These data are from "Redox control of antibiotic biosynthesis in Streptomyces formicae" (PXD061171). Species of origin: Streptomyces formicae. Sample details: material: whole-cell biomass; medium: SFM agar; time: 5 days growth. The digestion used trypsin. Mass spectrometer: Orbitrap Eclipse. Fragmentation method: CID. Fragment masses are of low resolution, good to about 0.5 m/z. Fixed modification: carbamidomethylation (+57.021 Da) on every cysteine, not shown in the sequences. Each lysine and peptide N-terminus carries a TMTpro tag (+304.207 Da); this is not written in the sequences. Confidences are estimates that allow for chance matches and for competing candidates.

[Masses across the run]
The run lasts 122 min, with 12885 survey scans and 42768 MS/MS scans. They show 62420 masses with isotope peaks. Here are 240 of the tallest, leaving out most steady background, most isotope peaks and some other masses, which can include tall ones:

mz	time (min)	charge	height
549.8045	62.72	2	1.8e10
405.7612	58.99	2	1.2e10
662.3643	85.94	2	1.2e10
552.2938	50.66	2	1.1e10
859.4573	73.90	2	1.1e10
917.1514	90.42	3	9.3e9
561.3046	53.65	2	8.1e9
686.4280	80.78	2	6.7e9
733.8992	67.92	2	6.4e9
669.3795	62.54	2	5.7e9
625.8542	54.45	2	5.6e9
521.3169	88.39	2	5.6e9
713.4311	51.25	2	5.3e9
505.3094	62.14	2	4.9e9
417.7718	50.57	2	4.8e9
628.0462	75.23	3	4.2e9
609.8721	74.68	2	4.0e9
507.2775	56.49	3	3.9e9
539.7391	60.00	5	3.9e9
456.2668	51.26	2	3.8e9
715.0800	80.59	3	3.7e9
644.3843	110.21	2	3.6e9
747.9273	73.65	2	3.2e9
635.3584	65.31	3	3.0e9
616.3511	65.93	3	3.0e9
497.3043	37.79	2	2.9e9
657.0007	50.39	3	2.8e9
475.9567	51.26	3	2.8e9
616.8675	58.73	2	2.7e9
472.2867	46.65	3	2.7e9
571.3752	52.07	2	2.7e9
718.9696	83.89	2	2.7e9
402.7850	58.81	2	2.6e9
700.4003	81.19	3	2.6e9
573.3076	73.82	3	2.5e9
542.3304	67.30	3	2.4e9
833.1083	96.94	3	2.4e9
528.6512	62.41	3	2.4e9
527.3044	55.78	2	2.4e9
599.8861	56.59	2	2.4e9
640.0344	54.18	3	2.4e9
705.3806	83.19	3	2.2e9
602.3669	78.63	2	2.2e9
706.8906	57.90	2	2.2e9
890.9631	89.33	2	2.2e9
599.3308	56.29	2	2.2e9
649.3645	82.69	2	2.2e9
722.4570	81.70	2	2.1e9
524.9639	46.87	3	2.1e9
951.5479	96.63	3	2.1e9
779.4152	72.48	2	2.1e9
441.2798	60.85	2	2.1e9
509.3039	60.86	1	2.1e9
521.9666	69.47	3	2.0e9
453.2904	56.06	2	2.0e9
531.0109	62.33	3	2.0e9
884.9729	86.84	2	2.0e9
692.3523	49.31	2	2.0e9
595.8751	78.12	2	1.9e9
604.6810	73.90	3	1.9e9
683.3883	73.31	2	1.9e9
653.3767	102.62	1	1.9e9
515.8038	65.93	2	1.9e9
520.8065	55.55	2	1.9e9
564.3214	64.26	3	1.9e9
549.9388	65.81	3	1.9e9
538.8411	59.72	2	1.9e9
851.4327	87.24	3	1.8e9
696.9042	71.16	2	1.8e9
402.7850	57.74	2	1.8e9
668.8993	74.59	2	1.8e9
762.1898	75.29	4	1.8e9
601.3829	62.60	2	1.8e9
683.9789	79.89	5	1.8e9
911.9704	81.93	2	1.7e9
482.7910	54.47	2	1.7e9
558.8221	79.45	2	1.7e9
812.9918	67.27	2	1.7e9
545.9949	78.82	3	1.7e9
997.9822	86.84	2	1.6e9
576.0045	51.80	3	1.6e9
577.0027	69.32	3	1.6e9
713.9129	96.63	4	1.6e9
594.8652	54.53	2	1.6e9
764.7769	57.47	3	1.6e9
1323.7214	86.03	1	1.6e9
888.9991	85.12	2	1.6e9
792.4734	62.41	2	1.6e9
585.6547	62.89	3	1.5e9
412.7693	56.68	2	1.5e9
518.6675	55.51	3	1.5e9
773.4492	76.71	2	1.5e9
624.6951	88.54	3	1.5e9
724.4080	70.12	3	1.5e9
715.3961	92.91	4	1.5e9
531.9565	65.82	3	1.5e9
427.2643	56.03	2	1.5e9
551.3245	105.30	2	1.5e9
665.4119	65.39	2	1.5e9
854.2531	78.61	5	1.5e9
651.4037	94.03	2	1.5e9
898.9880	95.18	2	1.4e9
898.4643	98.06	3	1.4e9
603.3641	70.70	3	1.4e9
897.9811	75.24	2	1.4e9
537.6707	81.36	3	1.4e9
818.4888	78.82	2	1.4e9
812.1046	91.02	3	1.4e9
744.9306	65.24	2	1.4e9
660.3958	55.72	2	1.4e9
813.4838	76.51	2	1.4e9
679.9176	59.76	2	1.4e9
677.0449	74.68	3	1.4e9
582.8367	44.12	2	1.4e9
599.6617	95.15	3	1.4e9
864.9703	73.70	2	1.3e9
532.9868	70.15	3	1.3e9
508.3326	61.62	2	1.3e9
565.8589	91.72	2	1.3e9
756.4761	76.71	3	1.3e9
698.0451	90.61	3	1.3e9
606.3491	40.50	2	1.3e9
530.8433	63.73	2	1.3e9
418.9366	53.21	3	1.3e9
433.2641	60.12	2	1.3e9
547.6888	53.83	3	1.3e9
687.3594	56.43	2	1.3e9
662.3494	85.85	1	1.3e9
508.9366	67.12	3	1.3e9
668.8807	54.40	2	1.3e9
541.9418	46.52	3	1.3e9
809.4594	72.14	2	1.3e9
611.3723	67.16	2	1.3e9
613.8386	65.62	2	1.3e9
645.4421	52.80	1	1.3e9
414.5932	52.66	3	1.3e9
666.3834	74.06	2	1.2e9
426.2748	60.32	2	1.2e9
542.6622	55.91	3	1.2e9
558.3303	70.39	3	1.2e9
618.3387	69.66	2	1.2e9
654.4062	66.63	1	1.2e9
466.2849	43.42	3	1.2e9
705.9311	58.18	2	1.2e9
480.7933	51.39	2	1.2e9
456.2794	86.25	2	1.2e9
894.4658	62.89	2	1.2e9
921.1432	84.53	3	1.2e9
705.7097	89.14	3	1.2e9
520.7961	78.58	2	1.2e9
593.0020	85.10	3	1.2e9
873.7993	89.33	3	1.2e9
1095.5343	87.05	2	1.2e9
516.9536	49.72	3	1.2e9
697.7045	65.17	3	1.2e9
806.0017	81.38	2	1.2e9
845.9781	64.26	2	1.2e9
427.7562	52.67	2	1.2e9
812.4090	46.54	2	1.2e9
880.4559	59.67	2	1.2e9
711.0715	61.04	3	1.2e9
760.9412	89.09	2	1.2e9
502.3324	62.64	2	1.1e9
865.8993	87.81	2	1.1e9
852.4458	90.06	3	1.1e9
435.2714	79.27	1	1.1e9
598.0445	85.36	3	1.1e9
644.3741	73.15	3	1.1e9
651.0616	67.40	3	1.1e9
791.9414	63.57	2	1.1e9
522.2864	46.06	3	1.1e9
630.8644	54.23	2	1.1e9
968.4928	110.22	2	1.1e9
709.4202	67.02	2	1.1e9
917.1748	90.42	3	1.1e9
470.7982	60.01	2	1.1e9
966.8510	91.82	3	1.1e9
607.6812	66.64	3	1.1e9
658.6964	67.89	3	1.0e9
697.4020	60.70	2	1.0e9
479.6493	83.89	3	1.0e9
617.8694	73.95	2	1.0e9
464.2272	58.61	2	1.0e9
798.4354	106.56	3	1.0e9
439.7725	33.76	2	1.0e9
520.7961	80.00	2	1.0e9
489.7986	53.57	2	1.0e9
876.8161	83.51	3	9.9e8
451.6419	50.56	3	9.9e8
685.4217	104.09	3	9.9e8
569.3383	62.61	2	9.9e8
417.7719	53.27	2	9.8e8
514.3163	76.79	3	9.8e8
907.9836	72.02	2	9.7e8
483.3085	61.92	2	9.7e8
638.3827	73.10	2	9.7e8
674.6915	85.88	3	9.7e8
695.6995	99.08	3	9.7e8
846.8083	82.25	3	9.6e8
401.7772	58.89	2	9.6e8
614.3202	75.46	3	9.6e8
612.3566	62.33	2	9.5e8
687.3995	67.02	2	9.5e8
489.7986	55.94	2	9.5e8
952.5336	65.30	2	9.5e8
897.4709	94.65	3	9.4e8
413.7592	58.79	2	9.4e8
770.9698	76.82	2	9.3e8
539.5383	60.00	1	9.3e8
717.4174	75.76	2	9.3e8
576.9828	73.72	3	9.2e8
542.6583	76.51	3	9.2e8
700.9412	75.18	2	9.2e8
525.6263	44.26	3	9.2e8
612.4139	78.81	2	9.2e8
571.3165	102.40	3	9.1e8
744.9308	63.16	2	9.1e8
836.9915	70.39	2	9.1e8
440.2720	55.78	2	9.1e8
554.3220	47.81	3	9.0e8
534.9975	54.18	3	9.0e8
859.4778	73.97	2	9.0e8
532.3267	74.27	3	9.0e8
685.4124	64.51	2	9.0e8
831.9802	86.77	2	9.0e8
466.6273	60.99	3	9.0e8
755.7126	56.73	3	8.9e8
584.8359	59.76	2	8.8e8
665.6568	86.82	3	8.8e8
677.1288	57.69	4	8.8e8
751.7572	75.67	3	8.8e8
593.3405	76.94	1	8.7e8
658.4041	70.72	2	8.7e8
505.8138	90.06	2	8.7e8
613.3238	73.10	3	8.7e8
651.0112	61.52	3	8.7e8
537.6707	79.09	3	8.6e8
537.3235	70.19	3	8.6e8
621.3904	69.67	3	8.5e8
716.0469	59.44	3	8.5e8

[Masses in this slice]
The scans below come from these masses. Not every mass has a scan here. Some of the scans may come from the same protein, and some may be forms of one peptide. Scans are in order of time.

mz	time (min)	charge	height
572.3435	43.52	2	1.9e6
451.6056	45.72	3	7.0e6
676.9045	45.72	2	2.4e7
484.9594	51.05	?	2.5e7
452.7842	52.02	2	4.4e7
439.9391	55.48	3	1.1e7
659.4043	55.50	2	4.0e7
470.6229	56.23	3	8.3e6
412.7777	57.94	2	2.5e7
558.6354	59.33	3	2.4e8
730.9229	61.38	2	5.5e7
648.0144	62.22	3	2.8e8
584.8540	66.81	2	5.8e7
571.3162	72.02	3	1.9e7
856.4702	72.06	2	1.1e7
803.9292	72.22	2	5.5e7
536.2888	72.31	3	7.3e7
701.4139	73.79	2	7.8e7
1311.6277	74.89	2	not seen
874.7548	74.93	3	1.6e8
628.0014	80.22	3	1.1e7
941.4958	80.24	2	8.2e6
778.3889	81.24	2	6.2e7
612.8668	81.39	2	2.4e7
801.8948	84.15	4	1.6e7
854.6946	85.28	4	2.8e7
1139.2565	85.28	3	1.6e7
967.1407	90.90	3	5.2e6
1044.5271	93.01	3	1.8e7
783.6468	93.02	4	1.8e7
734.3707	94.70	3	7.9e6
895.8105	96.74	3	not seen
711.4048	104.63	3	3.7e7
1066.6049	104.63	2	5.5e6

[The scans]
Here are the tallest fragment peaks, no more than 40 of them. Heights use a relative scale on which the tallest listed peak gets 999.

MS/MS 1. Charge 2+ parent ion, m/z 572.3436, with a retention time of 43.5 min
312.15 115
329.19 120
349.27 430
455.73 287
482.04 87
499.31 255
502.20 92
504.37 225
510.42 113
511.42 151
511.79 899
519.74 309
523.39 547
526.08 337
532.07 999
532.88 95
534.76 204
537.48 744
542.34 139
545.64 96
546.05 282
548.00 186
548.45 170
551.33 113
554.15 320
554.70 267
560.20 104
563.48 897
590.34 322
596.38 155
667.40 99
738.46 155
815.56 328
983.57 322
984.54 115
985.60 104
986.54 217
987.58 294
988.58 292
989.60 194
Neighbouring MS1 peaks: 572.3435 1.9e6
Best candidate: TAAPAVPGR
Confidence in the match: 99%
Lower-ranked matches: -
Peak labels: 329.19 y3; 499.31 y5; 596.38 y6; 667.40 y7; 738.46 y8; 548.45 b3; 815.56 b6; 312.15 y3-NH3; 563.48 parent-H2O++

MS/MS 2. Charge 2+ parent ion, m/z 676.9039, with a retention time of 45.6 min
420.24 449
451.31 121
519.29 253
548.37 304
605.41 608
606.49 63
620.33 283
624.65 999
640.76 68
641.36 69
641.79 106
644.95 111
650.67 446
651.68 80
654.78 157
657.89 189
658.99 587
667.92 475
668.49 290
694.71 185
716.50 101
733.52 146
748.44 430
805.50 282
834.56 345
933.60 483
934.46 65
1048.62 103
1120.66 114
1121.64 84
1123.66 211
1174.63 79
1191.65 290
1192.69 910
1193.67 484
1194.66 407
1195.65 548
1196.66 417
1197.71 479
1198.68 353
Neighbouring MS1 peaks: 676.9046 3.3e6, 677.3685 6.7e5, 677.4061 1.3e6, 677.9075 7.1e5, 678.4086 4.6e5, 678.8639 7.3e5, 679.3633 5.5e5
Best candidate: DVTQGPK
Confidence in the match: 99%
Lower-ranked matches: -
Peak labels: 451.31 y1; 548.37 y2; 605.41 y3; 733.52 y4; 834.56 y5; 933.60 y6; 420.24 b1; 519.29 b2; 620.33 b3; 748.44 b4; 805.50 b5; 716.50 y4-NH3; 667.92 parent-H2O++; 606.49 y3 M+1; 934.46 y6 M+1

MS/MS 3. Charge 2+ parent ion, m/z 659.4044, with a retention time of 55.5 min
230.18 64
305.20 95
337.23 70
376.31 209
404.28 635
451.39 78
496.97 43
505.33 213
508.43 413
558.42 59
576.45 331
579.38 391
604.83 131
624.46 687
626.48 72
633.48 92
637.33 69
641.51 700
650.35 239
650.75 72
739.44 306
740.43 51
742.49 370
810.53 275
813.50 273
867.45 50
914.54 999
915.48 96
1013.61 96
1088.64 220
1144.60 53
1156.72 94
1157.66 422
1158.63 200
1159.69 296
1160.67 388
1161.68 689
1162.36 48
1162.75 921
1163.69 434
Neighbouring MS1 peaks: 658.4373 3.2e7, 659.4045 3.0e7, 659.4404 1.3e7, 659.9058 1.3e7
Best candidate: VTAYAGK
Confidence in the match: 99%
Lower-ranked matches: -
Peak labels: 451.39 y1; 508.43 y2; 579.38 y3; 742.49 y4; 813.50 y5; 914.54 y6; 404.28 b1; 505.33 b2; 576.45 b3; 739.44 b4; 810.53 b5; 867.45 b6; 558.42 b3-H2O; 376.31 a1; 650.35 parent-H2O++; 740.43 b4 M+1; 915.48 y6 M+1

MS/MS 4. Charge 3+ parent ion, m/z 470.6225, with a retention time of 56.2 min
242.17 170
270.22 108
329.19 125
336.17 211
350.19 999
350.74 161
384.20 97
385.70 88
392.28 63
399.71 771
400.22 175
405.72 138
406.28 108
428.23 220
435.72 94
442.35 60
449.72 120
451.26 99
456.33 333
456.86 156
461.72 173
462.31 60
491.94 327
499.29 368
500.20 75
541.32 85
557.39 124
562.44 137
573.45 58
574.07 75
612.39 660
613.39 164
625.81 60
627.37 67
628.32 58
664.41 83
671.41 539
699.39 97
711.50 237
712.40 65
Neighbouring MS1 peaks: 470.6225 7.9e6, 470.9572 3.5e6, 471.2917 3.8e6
Best candidate: VTGHVLAVGPR
Confidence in the match: 99%
Lower-ranked matches: -
Peak labels: 329.19 y3; 428.23 y4; 499.29 y5; 612.39 y6; 711.50 y7; 562.44 b3; 699.39 b4; 350.19 b4++; 399.71 b5++; 456.33 b6++; 491.94 b7++; 541.32 b8++; 671.41 a4; 500.20 y5 M+1; 613.39 y6 M+1; 712.40 y7 M+1

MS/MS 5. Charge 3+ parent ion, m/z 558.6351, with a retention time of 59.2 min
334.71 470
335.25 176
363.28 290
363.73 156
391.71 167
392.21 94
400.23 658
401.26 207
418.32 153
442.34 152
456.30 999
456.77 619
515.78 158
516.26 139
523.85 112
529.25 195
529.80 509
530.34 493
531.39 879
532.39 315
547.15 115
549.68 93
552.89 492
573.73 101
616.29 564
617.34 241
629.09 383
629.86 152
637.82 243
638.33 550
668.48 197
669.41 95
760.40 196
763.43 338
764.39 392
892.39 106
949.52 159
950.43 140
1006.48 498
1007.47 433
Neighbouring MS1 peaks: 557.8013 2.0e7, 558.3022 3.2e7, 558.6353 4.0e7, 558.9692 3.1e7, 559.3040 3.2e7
Best candidate: ILHGGEFSEPAGR
Confidence in the match: 99%
Lower-ranked matches: -
Peak labels: 400.23 y4; 529.25 y5; 616.29 y6; 763.43 y7; 892.39 y8; 949.52 y9; 1006.48 y10; 629.09 y12++; 418.32 b1; 531.39 b2; 668.48 b3; 334.71 b3++; 363.28 b4++; 391.71 b5++; 456.30 b6++; 529.80 b7++; 573.73 b8++; 638.33 b9++; 552.89 parent-H2O+++; 401.26 y4 M+1; 532.39 b2 M+1; 617.34 y6 M+1; 669.41 b3 M+1

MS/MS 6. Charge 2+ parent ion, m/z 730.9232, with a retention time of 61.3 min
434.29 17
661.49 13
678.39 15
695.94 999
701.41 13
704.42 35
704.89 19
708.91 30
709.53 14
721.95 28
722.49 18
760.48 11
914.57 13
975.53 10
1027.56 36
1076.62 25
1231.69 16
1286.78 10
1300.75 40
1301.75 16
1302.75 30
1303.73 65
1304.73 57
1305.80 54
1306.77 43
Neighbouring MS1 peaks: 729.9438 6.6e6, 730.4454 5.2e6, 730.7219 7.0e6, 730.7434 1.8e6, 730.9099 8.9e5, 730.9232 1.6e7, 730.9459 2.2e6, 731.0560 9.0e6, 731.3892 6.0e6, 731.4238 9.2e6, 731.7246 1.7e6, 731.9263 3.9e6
Best candidate: ELNVSQTPLR
Confidence in the match: 90%
Lower-ranked matches: -
Peak labels: 1027.56 y9; 434.29 b1; 760.48 b4; 975.53 b6; 1076.62 b7; 1286.78 b9; 721.95 parent-H2O++

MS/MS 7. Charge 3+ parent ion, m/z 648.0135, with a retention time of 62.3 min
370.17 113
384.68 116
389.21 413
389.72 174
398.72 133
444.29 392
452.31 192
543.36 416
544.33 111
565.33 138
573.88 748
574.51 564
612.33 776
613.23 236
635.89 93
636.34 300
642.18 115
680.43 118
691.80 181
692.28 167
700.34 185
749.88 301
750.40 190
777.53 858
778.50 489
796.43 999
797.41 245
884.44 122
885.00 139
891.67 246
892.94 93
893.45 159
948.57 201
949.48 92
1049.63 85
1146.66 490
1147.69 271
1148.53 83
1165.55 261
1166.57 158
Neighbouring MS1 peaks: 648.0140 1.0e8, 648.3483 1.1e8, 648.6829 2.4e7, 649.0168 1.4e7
Best candidate: FCPSPTGNPHVGLVR
Confidence in the match: 99%
Lower-ranked matches: -
Peak labels: 444.29 y4; 543.36 y5; 680.43 y6; 777.53 y7; 389.21 y7++; 891.67 y8; 948.57 y9; 1049.63 y10; 1146.66 y11; 573.88 y11++; 452.31 b1; 612.33 b2; 796.43 b4; 398.72 b4++; 893.45 b5; 1165.55 b8; 700.34 b10++; 749.88 b11++; 884.44 b14++; 370.17 y3-NH3; 642.18 parent-H2O+++; 544.33 y5 M+1; 613.23 b2 M+1; 797.41 b4 M+1; 949.48 y9 M+1; 1147.69 y11 M+1; 1166.57 b8 M+1

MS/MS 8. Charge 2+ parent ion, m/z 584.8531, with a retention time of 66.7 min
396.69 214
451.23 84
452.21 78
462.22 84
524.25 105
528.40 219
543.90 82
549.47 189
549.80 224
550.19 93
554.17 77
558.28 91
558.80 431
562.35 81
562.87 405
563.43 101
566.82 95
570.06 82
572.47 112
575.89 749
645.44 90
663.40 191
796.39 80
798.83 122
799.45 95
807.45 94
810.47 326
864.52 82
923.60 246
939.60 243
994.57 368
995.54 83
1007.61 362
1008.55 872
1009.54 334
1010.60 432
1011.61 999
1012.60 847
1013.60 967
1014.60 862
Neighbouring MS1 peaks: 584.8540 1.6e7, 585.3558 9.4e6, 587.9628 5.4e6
Best candidate: GTVTFLAR
Confidence in the match: 90%
Lower-ranked matches: -
Peak labels: 807.45 y7; 562.35 b3; 663.40 b4; 810.47 b5; 923.60 b6; 994.57 b7; 645.44 b4-H2O; 575.89 parent-H2O++; 995.54 b7 M+1

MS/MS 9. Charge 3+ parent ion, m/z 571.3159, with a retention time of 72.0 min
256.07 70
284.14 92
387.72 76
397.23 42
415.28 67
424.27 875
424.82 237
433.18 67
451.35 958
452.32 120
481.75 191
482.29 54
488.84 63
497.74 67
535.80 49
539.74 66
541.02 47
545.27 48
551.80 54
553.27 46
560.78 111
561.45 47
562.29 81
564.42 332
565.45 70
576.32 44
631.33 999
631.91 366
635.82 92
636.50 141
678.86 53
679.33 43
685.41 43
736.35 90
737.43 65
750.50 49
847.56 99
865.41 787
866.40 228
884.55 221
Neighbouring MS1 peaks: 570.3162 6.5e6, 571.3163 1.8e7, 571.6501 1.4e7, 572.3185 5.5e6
Best candidate: AEACEPWLK
Confidence in the match: 99%
Lower-ranked matches: -
Peak labels: 451.35 y1; 564.42 y2; 750.50 y3; 847.56 y4; 424.27 y4++; 488.84 y5++; 576.32 b3; 736.35 b4; 865.41 b5; 481.75 b6++; 631.33 b8++; 452.32 y1 M+1; 565.45 y2 M+1; 866.40 b5 M+1

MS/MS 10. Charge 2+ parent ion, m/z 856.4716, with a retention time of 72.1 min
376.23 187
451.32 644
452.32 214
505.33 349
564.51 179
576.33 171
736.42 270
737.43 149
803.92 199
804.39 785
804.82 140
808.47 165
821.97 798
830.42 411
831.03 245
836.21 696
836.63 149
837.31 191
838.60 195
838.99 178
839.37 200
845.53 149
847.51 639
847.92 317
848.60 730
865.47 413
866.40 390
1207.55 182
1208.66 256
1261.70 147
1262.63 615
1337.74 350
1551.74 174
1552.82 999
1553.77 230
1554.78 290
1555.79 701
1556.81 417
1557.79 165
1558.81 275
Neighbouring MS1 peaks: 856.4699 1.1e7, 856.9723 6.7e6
Same neutral mass as scan 9, in a different charge state and at about the same time. Recurring here: scan 9's b3, b4, b5, y1 and y2.
Best candidate: AEACEPWLK
Confidence in the match: 99%
Lower-ranked matches: -
Peak labels: 451.32 y1; 564.51 y2; 1207.55 y7; 376.23 b1; 505.33 b2; 576.33 b3; 736.42 b4; 865.47 b5; 1261.70 b8; 847.92 parent-H2O++; 452.32 y1 M+1; 737.43 b4 M+1

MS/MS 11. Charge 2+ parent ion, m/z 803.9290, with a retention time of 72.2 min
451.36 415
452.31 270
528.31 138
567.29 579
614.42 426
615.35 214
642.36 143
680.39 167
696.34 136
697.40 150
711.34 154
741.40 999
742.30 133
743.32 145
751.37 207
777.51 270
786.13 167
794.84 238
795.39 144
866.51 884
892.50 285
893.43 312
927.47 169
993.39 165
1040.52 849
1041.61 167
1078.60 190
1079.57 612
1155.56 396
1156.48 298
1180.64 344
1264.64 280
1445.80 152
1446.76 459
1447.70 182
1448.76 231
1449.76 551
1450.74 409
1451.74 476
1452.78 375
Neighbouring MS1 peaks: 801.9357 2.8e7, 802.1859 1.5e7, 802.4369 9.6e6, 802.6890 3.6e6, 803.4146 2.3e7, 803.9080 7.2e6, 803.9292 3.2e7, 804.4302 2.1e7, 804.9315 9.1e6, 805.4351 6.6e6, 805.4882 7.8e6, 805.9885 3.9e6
Best candidate: FDLADVNANPAR
Confidence in the match: 60%
Lower-ranked matches: FDIADVNANPAR (confidence 40%)
Peak labels, assuming the first: 528.31 y5; 642.36 y6; 741.40 y7; 927.47 y9; 1040.52 y10; 1155.56 y11; 452.31 b1; 567.29 b2; 680.39 b3; 751.37 b4; 866.51 b5; 1079.57 b7; 1264.64 b9; 794.84 parent-H2O++; 742.30 y7 M+1; 1041.61 y10 M+1; 1156.48 y11 M+1

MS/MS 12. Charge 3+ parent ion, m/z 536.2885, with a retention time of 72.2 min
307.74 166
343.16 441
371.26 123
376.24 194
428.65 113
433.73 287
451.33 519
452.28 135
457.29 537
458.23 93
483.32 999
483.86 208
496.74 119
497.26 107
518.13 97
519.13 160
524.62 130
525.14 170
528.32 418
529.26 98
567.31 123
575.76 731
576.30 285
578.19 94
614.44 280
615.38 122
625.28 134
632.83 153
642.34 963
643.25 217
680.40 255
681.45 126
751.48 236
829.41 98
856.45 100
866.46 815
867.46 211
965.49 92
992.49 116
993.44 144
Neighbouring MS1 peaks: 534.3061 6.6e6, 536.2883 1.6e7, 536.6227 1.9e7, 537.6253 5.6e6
Best candidate: FDLADVNANPAR
Confidence in the match: 60%
Lower-ranked matches: FDIADVNANPAR (confidence 40%)
Peak labels, assuming the first: 343.16 y3; 457.29 y4; 528.32 y5; 642.34 y6; 371.26 y7++; 856.45 y8; 428.65 y8++; 578.19 y11++; 567.31 b2; 680.40 b3; 751.48 b4; 866.46 b5; 965.49 b6; 483.32 b6++; 575.76 b8++; 632.83 b9++; 625.28 y6-NH3; 458.23 y4 M+1; 529.26 y5 M+1; 643.25 y6 M+1; 867.46 b5 M+1

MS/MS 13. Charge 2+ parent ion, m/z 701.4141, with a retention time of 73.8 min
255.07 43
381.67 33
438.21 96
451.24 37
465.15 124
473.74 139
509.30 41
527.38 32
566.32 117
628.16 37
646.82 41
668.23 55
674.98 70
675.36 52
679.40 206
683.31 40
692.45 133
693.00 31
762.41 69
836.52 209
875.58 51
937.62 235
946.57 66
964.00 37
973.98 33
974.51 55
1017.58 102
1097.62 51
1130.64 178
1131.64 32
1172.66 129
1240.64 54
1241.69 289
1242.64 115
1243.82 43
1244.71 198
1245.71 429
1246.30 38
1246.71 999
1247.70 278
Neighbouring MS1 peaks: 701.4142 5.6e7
Best candidate: CTPVLAALPR
Confidence in the match: 99%
Lower-ranked matches: -
Peak labels: 527.38 y5; 836.52 y8; 937.62 y9; 465.15 b1; 566.32 b2; 762.41 b4; 875.58 b5; 946.57 b6; 1017.58 b7; 1130.64 b8; 255.07 y2-NH3; 438.21 y4-H2O; 509.30 y5-H2O; 692.45 parent-H2O++; 1131.64 b8 M+1

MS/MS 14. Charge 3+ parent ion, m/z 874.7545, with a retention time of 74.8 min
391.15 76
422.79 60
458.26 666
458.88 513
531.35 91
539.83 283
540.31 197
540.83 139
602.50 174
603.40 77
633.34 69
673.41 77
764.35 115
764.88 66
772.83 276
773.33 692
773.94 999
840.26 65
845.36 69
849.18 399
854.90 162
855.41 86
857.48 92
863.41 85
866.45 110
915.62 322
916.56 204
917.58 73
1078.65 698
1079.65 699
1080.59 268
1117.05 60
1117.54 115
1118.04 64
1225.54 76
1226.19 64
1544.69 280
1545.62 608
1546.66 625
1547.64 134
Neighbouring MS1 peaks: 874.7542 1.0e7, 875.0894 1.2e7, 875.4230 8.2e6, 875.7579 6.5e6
Best candidate: LIAAGNAYPCYCTTEELDTR
Confidence in the match: 90%
Lower-ranked matches: -
Peak labels: 391.15 y3; 633.34 y5; 863.41 y7; 1544.69 y12; 772.83 y12++; 531.35 b2; 602.50 b3; 673.41 b4; 422.79 b6++; 915.62 b7; 458.26 b7++; 1078.65 b8; 539.83 b8++; 603.40 b3 M+1; 916.56 b7 M+1

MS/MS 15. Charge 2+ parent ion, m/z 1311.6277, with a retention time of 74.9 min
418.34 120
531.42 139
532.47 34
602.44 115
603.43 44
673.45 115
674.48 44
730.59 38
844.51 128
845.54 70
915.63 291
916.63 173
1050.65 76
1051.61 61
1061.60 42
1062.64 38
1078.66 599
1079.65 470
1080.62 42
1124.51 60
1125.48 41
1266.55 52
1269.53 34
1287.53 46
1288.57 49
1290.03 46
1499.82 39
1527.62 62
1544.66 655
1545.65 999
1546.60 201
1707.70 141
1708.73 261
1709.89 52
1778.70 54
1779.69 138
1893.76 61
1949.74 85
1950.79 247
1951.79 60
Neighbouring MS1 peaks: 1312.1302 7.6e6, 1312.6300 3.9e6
Same neutral mass as scan 14, in a different charge state and at about the same time. Shared peaks include that scan's b2, b3, b4, b7, b8 and y12.
Best candidate: LIAAGNAYPCYCTTEELDTR
Confidence in the match: 99%
Lower-ranked matches: -
Peak labels: 1124.51 y9; 1287.53 y10; 1544.66 y12; 1707.70 y13; 1778.70 y14; 1949.74 y16; 418.34 b1; 531.42 b2; 602.44 b3; 673.45 b4; 730.59 b5; 844.51 b6; 915.63 b7; 1078.66 b8; 1269.53 y10-H2O; 1527.62 y12-NH3; 1061.60 b8-NH3; 1050.65 a8; 532.47 b2 M+1; 603.43 b3 M+1; 674.48 b4 M+1; 845.54 b6 M+1; 916.63 b7 M+1; 1079.65 b8 M+1; 1125.48 y9 M+1

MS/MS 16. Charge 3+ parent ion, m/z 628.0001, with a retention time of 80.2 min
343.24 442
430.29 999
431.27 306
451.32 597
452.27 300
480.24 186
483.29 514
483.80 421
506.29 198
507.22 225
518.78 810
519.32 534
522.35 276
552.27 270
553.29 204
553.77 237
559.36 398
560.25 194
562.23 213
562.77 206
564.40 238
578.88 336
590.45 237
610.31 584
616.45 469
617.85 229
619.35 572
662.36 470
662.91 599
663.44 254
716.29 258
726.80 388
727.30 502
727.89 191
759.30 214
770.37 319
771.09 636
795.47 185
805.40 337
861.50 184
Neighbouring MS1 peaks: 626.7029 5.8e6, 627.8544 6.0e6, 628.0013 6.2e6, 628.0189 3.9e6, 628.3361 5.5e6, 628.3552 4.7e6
Best candidate: LFTELGASEAESPAR
Confidence in the match: 90%
Lower-ranked matches: -
Peak labels: 343.24 y3; 430.29 y4; 559.36 y5; 759.30 y7; 795.47 b4; 518.78 b7++; 562.23 b8++; 662.36 b10++; 727.30 b11++; 770.37 b12++; 617.85 b9-H2O++; 431.27 y4 M+1; 560.25 y5 M+1

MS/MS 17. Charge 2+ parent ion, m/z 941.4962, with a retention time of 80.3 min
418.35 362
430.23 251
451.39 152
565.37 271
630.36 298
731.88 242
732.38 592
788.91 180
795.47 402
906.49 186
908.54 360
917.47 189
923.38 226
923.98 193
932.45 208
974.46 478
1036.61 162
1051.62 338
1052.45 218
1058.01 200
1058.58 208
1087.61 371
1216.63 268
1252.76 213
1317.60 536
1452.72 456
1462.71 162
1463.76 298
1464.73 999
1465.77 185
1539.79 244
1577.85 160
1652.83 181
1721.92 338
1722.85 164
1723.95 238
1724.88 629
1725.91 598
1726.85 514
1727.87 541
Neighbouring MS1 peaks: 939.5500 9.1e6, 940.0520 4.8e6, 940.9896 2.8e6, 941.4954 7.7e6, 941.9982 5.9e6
Best candidate: LFTELGASEAESPAR
Confidence in the match: 99%
Lower-ranked matches: -
Peak labels: 430.23 y4; 630.36 y6; 917.47 y9; 974.46 y10; 1087.61 y11; 1216.63 y12; 1317.60 y13; 1464.73 y14; 418.35 b1; 565.37 b2; 795.47 b4; 908.54 b5; 1036.61 b7; 1252.76 b9; 1452.72 b11; 1539.79 b12; 932.45 parent-H2O++; 1465.77 y14 M+1

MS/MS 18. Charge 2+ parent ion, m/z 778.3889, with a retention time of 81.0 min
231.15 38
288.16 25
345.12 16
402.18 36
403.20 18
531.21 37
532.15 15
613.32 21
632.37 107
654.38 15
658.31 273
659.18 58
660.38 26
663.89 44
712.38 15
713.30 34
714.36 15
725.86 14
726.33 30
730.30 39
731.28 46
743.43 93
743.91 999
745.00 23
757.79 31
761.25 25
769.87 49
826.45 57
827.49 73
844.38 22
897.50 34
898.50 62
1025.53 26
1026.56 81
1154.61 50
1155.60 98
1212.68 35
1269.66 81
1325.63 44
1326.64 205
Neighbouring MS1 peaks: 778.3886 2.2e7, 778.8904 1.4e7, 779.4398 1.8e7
Best candidate: GFGFIAQEGGGPD
Confidence in the match: 90%
Lower-ranked matches: -
Peak labels: 231.15 y2; 288.16 y3; 345.12 y4; 402.18 y5; 531.21 y6; 730.30 y8; 826.45 b5; 897.50 b6; 1025.53 b7; 1154.61 b8; 1325.63 b11; 712.38 y8-H2O; 532.15 y6 M+1

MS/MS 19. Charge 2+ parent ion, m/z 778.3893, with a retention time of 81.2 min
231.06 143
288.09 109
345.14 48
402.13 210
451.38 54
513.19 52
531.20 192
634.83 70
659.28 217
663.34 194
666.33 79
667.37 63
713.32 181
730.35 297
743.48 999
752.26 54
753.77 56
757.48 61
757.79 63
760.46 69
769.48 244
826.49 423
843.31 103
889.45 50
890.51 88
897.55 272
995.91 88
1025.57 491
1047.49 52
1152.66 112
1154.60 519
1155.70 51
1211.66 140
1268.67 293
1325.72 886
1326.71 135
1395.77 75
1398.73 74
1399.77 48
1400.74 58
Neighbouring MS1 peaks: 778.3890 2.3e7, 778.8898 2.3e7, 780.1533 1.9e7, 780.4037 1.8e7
The same precursor as scan 18 and at about the same time. Recurring here: that scan's b8, b11, y2, y3, y4, y5, y6 and y8.
Best candidate: GFGFIAQEGGGPD
Confidence in the match: 99%
Lower-ranked matches: -
Peak labels: 231.06 y2; 288.09 y3; 345.14 y4; 402.13 y5; 531.20 y6; 659.28 y7; 730.35 y8; 843.31 y9; 1047.49 y11; 826.49 b5; 897.55 b6; 1025.57 b7; 1154.60 b8; 1211.66 b9; 1268.67 b10; 1325.72 b11; 513.19 y6-H2O; 713.32 b4 or y8-NH3; 769.48 parent-H2O++; 1155.70 b8 M+1; 1326.71 b11 M+1

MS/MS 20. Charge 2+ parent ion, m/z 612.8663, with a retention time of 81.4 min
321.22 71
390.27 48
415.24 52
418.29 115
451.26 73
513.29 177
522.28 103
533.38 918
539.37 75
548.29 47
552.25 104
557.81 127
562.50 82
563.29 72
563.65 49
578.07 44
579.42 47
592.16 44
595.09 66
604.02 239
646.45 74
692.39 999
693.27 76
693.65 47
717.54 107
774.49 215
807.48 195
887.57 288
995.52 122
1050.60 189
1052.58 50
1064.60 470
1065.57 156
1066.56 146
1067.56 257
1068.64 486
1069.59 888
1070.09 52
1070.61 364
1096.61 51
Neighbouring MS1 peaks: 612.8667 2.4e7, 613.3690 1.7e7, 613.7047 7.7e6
Best candidate: LDLAGLYR
Confidence in the match: 99%
Lower-ranked matches: -
Peak labels: 451.26 y3; 579.42 y5; 692.39 y6; 807.48 y7; 418.29 b1; 533.38 b2; 646.45 b3; 717.54 b4; 774.49 b5; 887.57 b6; 1050.60 b7; 321.22 y2-NH3; 390.27 a1; 604.02 parent-H2O++; 693.27 y6 M+1

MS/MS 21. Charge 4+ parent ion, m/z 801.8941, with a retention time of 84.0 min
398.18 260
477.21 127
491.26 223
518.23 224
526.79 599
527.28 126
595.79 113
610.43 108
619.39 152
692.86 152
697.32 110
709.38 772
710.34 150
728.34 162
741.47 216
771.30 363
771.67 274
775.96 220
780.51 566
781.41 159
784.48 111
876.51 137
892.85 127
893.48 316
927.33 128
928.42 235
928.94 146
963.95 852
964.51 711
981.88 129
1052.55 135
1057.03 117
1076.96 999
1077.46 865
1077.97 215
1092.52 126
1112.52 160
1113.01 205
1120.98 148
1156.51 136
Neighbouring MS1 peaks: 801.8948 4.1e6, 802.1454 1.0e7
Best candidate: APHANWAPEDFDEAAWQAIAPHAQTR
Confidence in the match: 99%
Lower-ranked matches: -
Peak labels: 709.38 y6; 780.51 y7; 893.48 y8; 964.51 y9; 1092.52 y10; 1076.96 y19++; 610.43 b3; 398.18 b5++; 491.26 b6++; 1052.55 b7; 526.79 b7++; 697.32 b10++; 771.30 b11++; 892.85 b13++; 928.42 b14++; 1057.03 b16++; 1120.98 b17++; 1156.51 b18++; 876.51 y8-NH3; 963.95 y17++ or b15++; 710.34 y6 M+1; 781.41 y7 M+1

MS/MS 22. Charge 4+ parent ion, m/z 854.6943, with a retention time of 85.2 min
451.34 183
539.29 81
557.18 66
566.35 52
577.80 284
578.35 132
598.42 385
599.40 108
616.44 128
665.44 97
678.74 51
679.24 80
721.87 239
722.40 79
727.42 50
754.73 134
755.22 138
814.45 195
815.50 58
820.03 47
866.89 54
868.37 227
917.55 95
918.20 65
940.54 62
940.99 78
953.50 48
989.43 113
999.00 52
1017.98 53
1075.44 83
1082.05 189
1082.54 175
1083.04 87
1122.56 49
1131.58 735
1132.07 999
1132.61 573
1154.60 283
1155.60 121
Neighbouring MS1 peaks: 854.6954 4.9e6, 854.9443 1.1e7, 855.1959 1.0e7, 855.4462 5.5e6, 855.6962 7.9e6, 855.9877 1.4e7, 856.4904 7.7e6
Best candidate: LTVETCPHYLTLTAEEVPDGASEFK
Confidence in the match: 90%
Lower-ranked matches: -
Peak labels: 451.34 y1; 598.42 y2; 727.42 y3; 814.45 y4; 1154.60 y8; 577.80 y8++; 866.89 b12++; 917.55 b13++; 1082.05 b16++; 1132.07 b17++; 940.54 y15-H2O++; 1122.56 b17-H2O++; 599.40 y2 M+1; 815.50 y4 M+1; 1155.60 y8 M+1

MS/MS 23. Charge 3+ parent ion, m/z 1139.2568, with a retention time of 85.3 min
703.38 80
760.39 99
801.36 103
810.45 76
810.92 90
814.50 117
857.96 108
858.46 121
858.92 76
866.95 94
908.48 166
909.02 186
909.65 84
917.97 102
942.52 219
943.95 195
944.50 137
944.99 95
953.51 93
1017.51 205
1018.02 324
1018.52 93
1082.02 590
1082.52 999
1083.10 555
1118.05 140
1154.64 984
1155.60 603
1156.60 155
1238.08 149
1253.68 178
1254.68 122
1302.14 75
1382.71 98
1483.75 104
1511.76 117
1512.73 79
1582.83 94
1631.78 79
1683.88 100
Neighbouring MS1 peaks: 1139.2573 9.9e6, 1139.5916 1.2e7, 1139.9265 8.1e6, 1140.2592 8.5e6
The same neutral mass as scan 22, in a different charge state and at about the same time. Shared peaks include scan 22's b12++, b13++, b16++, y4 and y8.
Best candidate: LTVETCPHYLTLTAEEVPDGASEFK
Confidence in the match: 99%
Lower-ranked matches: -
Peak labels: 814.50 y4; 942.52 y6; 1154.64 y8; 1253.68 y9; 1382.71 y10; 1511.76 y11; 1582.83 y12; 1683.88 y13; 703.38 b9++; 760.39 b10++; 810.92 b11++; 866.95 b12++; 917.97 b13++; 953.51 b14++; 1018.02 b15++; 1082.52 b16++; 1238.08 b19++; 1302.14 b21++; 857.96 b12-H2O++; 908.48 b13-H2O++; 943.95 b14-H2O++; 1155.60 y8 M+1; 1254.68 y9 M+1; 1512.73 y11 M+1

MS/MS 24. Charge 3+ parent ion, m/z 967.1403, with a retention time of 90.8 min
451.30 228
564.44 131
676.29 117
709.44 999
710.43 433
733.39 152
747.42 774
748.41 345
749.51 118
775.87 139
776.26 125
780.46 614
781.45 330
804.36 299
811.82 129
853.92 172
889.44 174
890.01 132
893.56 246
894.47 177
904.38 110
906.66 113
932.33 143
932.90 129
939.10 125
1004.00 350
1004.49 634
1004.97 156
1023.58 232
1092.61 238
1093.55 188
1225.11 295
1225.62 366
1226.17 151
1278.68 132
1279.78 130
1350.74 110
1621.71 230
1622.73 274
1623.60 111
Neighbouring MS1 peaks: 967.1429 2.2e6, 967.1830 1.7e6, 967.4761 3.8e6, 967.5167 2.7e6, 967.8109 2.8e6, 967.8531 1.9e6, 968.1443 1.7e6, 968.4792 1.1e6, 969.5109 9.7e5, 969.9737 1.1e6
Compared with scan 21, the neutral mass is about 305.15 Da lighter. Shared peaks include that scan's y6, y7, y8 and y10. Shifted by that mass, divided by the ion's charge: that scan's b7 to 747.42 (b4 here), b14++ to 776.26 (b11++ here), b16++ to 904.38 (b13++ here), b18++ to 1004.00 (b15++ here).
Best candidate: ANWAPEDFDEAAWQAIAPHAQTR
Confidence in the match: 90%
Lower-ranked matches: -
Peak labels: 709.44 y6; 780.46 y7; 893.56 y8; 1092.61 y10; 1278.68 y11; 906.66 y16++; 804.36 y21+++; 747.42 b4; 1350.74 b9; 776.26 b11++; 1621.71 b12; 811.82 b12++; 904.38 b13++; 1004.00 b15++; 710.43 y6 M+1; 748.41 b4 M+1; 781.45 y7 M+1; 894.47 y8 M+1; 1093.55 y10 M+1; 1279.78 y11 M+1; 1622.73 b12 M+1

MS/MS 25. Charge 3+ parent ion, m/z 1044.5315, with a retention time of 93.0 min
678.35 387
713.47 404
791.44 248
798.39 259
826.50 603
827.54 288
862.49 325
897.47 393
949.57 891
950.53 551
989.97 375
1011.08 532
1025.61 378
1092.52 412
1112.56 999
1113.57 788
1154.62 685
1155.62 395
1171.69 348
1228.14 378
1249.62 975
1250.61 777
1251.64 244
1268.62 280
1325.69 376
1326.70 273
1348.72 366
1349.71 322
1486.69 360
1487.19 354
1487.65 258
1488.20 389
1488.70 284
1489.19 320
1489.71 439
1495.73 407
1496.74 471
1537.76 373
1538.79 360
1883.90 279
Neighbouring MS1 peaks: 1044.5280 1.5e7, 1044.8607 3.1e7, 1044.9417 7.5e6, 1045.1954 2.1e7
Compared with scan 19, this peptide measures about 1575.81 Da heavier. The peaks in common include that scan's b5, b6, b7, b8, b10 and b11.
Best candidate: GFGFIAQEGGGPDVFVHYSAINANGFR
Confidence in the match: 99%
Lower-ranked matches: -
Peak labels: 678.35 y6; 791.44 y7; 862.49 y8; 949.57 y9; 1112.56 y10; 1249.62 y11; 1348.72 y12; 1495.73 y13; 798.39 y14++; 989.97 y19++; 713.47 b4; 826.50 b5; 897.47 b6; 1025.61 b7; 1154.62 b8; 1268.62 b10; 1325.69 b11; 1537.76 b13; 1092.52 b18++; 827.54 b5 M+1; 950.53 y9 M+1; 1113.57 y10 M+1; 1155.62 b8 M+1; 1250.61 y11 M+1; 1326.70 b11 M+1; 1349.71 y12 M+1; 1496.74 y13 M+1; 1538.79 b13 M+1

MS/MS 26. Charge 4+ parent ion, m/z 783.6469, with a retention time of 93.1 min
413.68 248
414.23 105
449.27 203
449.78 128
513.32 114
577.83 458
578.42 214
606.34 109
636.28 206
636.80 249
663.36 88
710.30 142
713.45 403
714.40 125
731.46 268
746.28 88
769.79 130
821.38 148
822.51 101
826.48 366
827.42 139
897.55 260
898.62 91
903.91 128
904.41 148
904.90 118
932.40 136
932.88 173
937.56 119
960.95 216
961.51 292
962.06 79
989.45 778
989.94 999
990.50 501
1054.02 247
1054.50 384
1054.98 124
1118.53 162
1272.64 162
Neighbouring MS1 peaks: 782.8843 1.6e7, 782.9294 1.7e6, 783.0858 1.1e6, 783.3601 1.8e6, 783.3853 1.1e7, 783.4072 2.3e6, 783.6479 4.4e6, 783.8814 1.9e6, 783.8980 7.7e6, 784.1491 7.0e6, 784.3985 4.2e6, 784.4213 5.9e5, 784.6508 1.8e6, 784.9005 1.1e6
Same neutral mass as scan 25, at another charge and at about the same time. The peaks in common include scan 25's b4, b5, b6 and y19++.
Best candidate: GFGFIAQEGGGPDVFVHYSAINANGFR
Confidence in the match: 90%
Lower-ranked matches: -
Peak labels: 904.41 y16++; 960.95 y18++; 989.94 y19++; 1054.50 y20++; 1118.53 y21++; 713.45 b4; 826.48 b5; 897.55 b6; 577.83 b8++; 769.79 b13++ or y22+++; 932.40 y17++ or y9-NH3; 714.40 b4 M+1; 827.42 b5 M+1; 898.62 b6 M+1

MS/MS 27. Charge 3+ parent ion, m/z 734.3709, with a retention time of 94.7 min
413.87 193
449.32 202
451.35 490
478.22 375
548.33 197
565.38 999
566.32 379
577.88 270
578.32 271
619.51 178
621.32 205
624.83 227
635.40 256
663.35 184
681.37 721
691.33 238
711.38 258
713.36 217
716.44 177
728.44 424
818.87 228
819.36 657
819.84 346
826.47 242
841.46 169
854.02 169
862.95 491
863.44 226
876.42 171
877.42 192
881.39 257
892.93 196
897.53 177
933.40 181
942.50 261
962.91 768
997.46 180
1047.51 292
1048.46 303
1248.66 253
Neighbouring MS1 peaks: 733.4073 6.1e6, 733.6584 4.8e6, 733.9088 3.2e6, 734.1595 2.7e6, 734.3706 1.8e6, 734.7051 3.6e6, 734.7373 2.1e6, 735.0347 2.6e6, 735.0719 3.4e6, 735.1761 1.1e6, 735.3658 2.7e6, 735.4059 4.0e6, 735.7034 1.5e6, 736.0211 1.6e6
Compared with scan 19, this peptide measures about 645.33 Da heavier. The peaks in common include scan 19's b5 and b6. Moved by the same mass: that scan's y2 to 876.42 (y7 here), y3 to 933.40 (y8 here), y5 to 1047.51 (y10 here).
Best candidate: GFGFIAQEGGGPDVFVHY
Confidence in the match: 90%
Lower-ranked matches: -
Peak labels: 565.38 y4; 876.42 y7; 933.40 y8; 1047.51 y10; 713.36 b4; 826.47 b5; 413.87 b5++; 897.53 b6; 449.32 b6++; 577.88 b8++; 663.35 b11++; 819.36 b14++; 892.93 b15++; 548.33 b3-H2O; 728.44 parent-H2O+++

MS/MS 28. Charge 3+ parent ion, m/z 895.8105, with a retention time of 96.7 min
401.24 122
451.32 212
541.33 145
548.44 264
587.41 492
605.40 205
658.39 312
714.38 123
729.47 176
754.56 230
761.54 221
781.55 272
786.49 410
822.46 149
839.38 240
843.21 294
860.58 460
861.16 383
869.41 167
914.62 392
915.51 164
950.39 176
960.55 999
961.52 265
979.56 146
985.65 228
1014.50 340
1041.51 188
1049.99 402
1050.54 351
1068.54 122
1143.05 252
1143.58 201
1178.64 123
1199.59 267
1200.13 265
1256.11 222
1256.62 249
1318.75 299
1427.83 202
Best candidate: DDLIAGAPGEAIGSEAGAGAAWLLR
Confidence in the match: 90%
Lower-ranked matches: -
Peak labels: 401.24 y3; 587.41 y4; 658.39 y5; 729.47 y6; 914.62 y9; 985.65 y10; 761.54 b4; 960.55 b7; 1427.83 b12; 714.38 b12++; 950.39 b18++; 1014.50 b20++; 1049.99 b21++; 1143.05 b22++; 1199.59 b23++; 1256.62 b24++; 915.51 y9 M+1; 961.52 b7 M+1

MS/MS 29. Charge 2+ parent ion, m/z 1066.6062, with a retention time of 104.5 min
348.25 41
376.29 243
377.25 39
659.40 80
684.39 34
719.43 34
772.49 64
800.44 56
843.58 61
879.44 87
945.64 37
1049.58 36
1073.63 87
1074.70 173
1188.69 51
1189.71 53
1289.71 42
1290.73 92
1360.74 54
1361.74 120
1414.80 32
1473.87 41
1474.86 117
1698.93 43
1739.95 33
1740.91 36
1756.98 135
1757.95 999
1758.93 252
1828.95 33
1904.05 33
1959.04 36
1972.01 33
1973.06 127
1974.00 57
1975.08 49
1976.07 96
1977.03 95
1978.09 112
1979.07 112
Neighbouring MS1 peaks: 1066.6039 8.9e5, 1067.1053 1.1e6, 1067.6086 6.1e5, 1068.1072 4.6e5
Best candidate: APGELATDQLLNAVFLR
Confidence in the match: 99%
Lower-ranked matches: -
Peak labels: 719.43 y6; 945.64 y8; 1073.63 y9; 1188.69 y10; 1289.71 y11; 1360.74 y12; 1473.87 y13; 1756.98 y16; 879.44 y16++; 376.29 b1; 659.40 b4; 772.49 b5; 843.58 b6; 1739.95 y16-NH3; 348.25 a1; 377.25 b1 M+1; 1740.91 y16-NH3 M+1

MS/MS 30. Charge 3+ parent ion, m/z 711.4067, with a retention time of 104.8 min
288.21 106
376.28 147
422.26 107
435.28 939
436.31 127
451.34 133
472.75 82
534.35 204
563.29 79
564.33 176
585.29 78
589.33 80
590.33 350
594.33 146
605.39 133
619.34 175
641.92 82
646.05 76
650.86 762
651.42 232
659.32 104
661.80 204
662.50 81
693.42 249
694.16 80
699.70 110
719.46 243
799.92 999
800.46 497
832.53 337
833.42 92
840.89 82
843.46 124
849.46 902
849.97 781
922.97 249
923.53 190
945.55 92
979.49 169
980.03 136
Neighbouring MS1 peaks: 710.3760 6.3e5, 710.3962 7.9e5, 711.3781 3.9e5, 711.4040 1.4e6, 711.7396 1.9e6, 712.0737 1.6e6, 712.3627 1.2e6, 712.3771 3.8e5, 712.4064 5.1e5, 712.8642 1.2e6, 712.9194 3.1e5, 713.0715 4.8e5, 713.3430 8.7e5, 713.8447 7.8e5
Same neutral mass as scan 29, in a different charge state and at about the same time. Recurring here: that scan's b1, b4, b6, y6 and y8.
Best candidate: APGELATDQLLNAVFLR
Confidence in the match: 99%
Lower-ranked matches: -
Peak labels: 288.21 y2; 435.28 y3; 534.35 y4; 605.39 y5; 719.46 y6; 832.53 y7; 945.55 y8; 376.28 b1; 659.32 b4; 843.46 b6; 594.33 b9++; 650.86 b10++; 799.92 b13++; 849.46 b14++; 922.97 b15++; 979.49 b16++; 585.29 b9-H2O++; 641.92 b10-H2O++; 436.31 y3 M+1; 833.42 y7 M+1

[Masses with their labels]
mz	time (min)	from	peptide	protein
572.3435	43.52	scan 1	TAAPAVPGR	Tetratricopeptide repeat protein (A0A291QJB9)
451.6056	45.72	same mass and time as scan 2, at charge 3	DVTQGPK	Cold shock protein CspD (A0A291QDS1)
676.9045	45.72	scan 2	DVTQGPK	Cold shock protein CspD (A0A291QDS1)
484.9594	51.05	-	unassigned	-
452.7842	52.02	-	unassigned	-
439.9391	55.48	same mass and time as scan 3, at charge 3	VTAYAGK	allantoinase (A0A291QIU8)
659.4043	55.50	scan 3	VTAYAGK	allantoinase (A0A291QIU8)
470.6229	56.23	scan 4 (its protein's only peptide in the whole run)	VTGHVLAVGPR	ABC transporter ATP-binding protein (A0A291Q7C7) (rests on one peptide)
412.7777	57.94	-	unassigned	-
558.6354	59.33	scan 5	ILHGGEFSEPAGR	allantoinase (A0A291QIU8)
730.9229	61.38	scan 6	ELNVSQTPLR	Transcriptional regulator, GntR family (A0A291QMM7)
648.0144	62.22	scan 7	FCPSPTGNPHVGLVR	gltX
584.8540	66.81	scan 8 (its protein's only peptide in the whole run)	GTVTFLAR	UPF0225 protein KY5_1532c (A0A291Q457) (rests on one peptide)
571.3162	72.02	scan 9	AEACEPWLK	gltX
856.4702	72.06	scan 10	AEACEPWLK	gltX
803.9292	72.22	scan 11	FDLADVNANPAR (I or L uncertain)	gltX
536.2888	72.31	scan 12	FDLADVNANPAR (I or L uncertain)	gltX
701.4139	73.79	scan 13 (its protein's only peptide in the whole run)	CTPVLAALPR	Hydrolase TatD (A0A291QKI0) (rests on one peptide)
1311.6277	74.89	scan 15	LIAAGNAYPCYCTTEELDTR	gltX
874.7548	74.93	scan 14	LIAAGNAYPCYCTTEELDTR	gltX
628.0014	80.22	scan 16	LFTELGASEAESPAR	Transcriptional regulator, GntR family (A0A291QMM7)
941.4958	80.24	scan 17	LFTELGASEAESPAR	Transcriptional regulator, GntR family (A0A291QMM7)
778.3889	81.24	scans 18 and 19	GFGFIAQEGGGPD	Cold shock protein CspD (A0A291QDS1)
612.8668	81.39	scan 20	LDLAGLYR	Tetratricopeptide repeat protein (A0A291QJB9)
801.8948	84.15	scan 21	APHANWAPEDFDEAAWQAIAPHAQTR	gltX
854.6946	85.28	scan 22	LTVETCPHYLTLTAEEVPDGASEFK	allantoinase (A0A291QIU8)
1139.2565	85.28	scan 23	LTVETCPHYLTLTAEEVPDGASEFK	allantoinase (A0A291QIU8)
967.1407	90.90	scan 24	ANWAPEDFDEAAWQAIAPHAQTR	gltX
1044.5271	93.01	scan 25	GFGFIAQEGGGPDVFVHYSAINANGFR	Cold shock protein CspD (A0A291QDS1)
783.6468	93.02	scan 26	GFGFIAQEGGGPDVFVHYSAINANGFR	Cold shock protein CspD (A0A291QDS1)
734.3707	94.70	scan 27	GFGFIAQEGGGPDVFVHY	Cold shock protein CspD (A0A291QDS1)
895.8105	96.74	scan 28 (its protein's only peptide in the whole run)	DDLIAGAPGEAIGSEAGAGAAWLLR	Putative integrin-like protein (A0A291Q101) (rests on one peptide)
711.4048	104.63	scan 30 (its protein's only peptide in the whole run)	APGELATDQLLNAVFLR	MoxR-like ATPase (A0A291QJP4) (rests on one peptide)
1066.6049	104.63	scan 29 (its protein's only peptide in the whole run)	APGELATDQLLNAVFLR	MoxR-like ATPase (A0A291QJP4) (rests on one peptide)

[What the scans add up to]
- Scans 1 and 20: 2 peptides of Tetratricopeptide repeat protein (KY5_6892, A0A291QJB9). These scans cover residues 301-309 and 1185-1192 of its 1446 residues.
- Scans 2, 18, 19, 25, 26 and 27: 4 peptides of Cold shock protein CspD (KY5_4638c, A0A291QDS1). These scans cover residues 14-40 and 51-57 of its 67 residues.
- Scans 3, 5, 22 and 23: 3 peptides of allantoinase (KY5_6613, A0A291QIU8). These scans cover residues 262-286, 409-415 and 431-443 of its 449 residues.
- Scans 6, 16 and 17: 2 peptides of Transcriptional regulator, GntR family (KY5_7941, A0A291QMM7). These scans cover residues 43-52 and 171-185 of its 227 residues.
- Scans 7, 9, 10, 11, 12, 14, 15, 21 and 24: 6 peptides of Glutamate--tRNA ligase (gltX, A0A291QH24). These scans cover residues 11-25, 101-120, 308-319 and 342-376 of its 492 residues.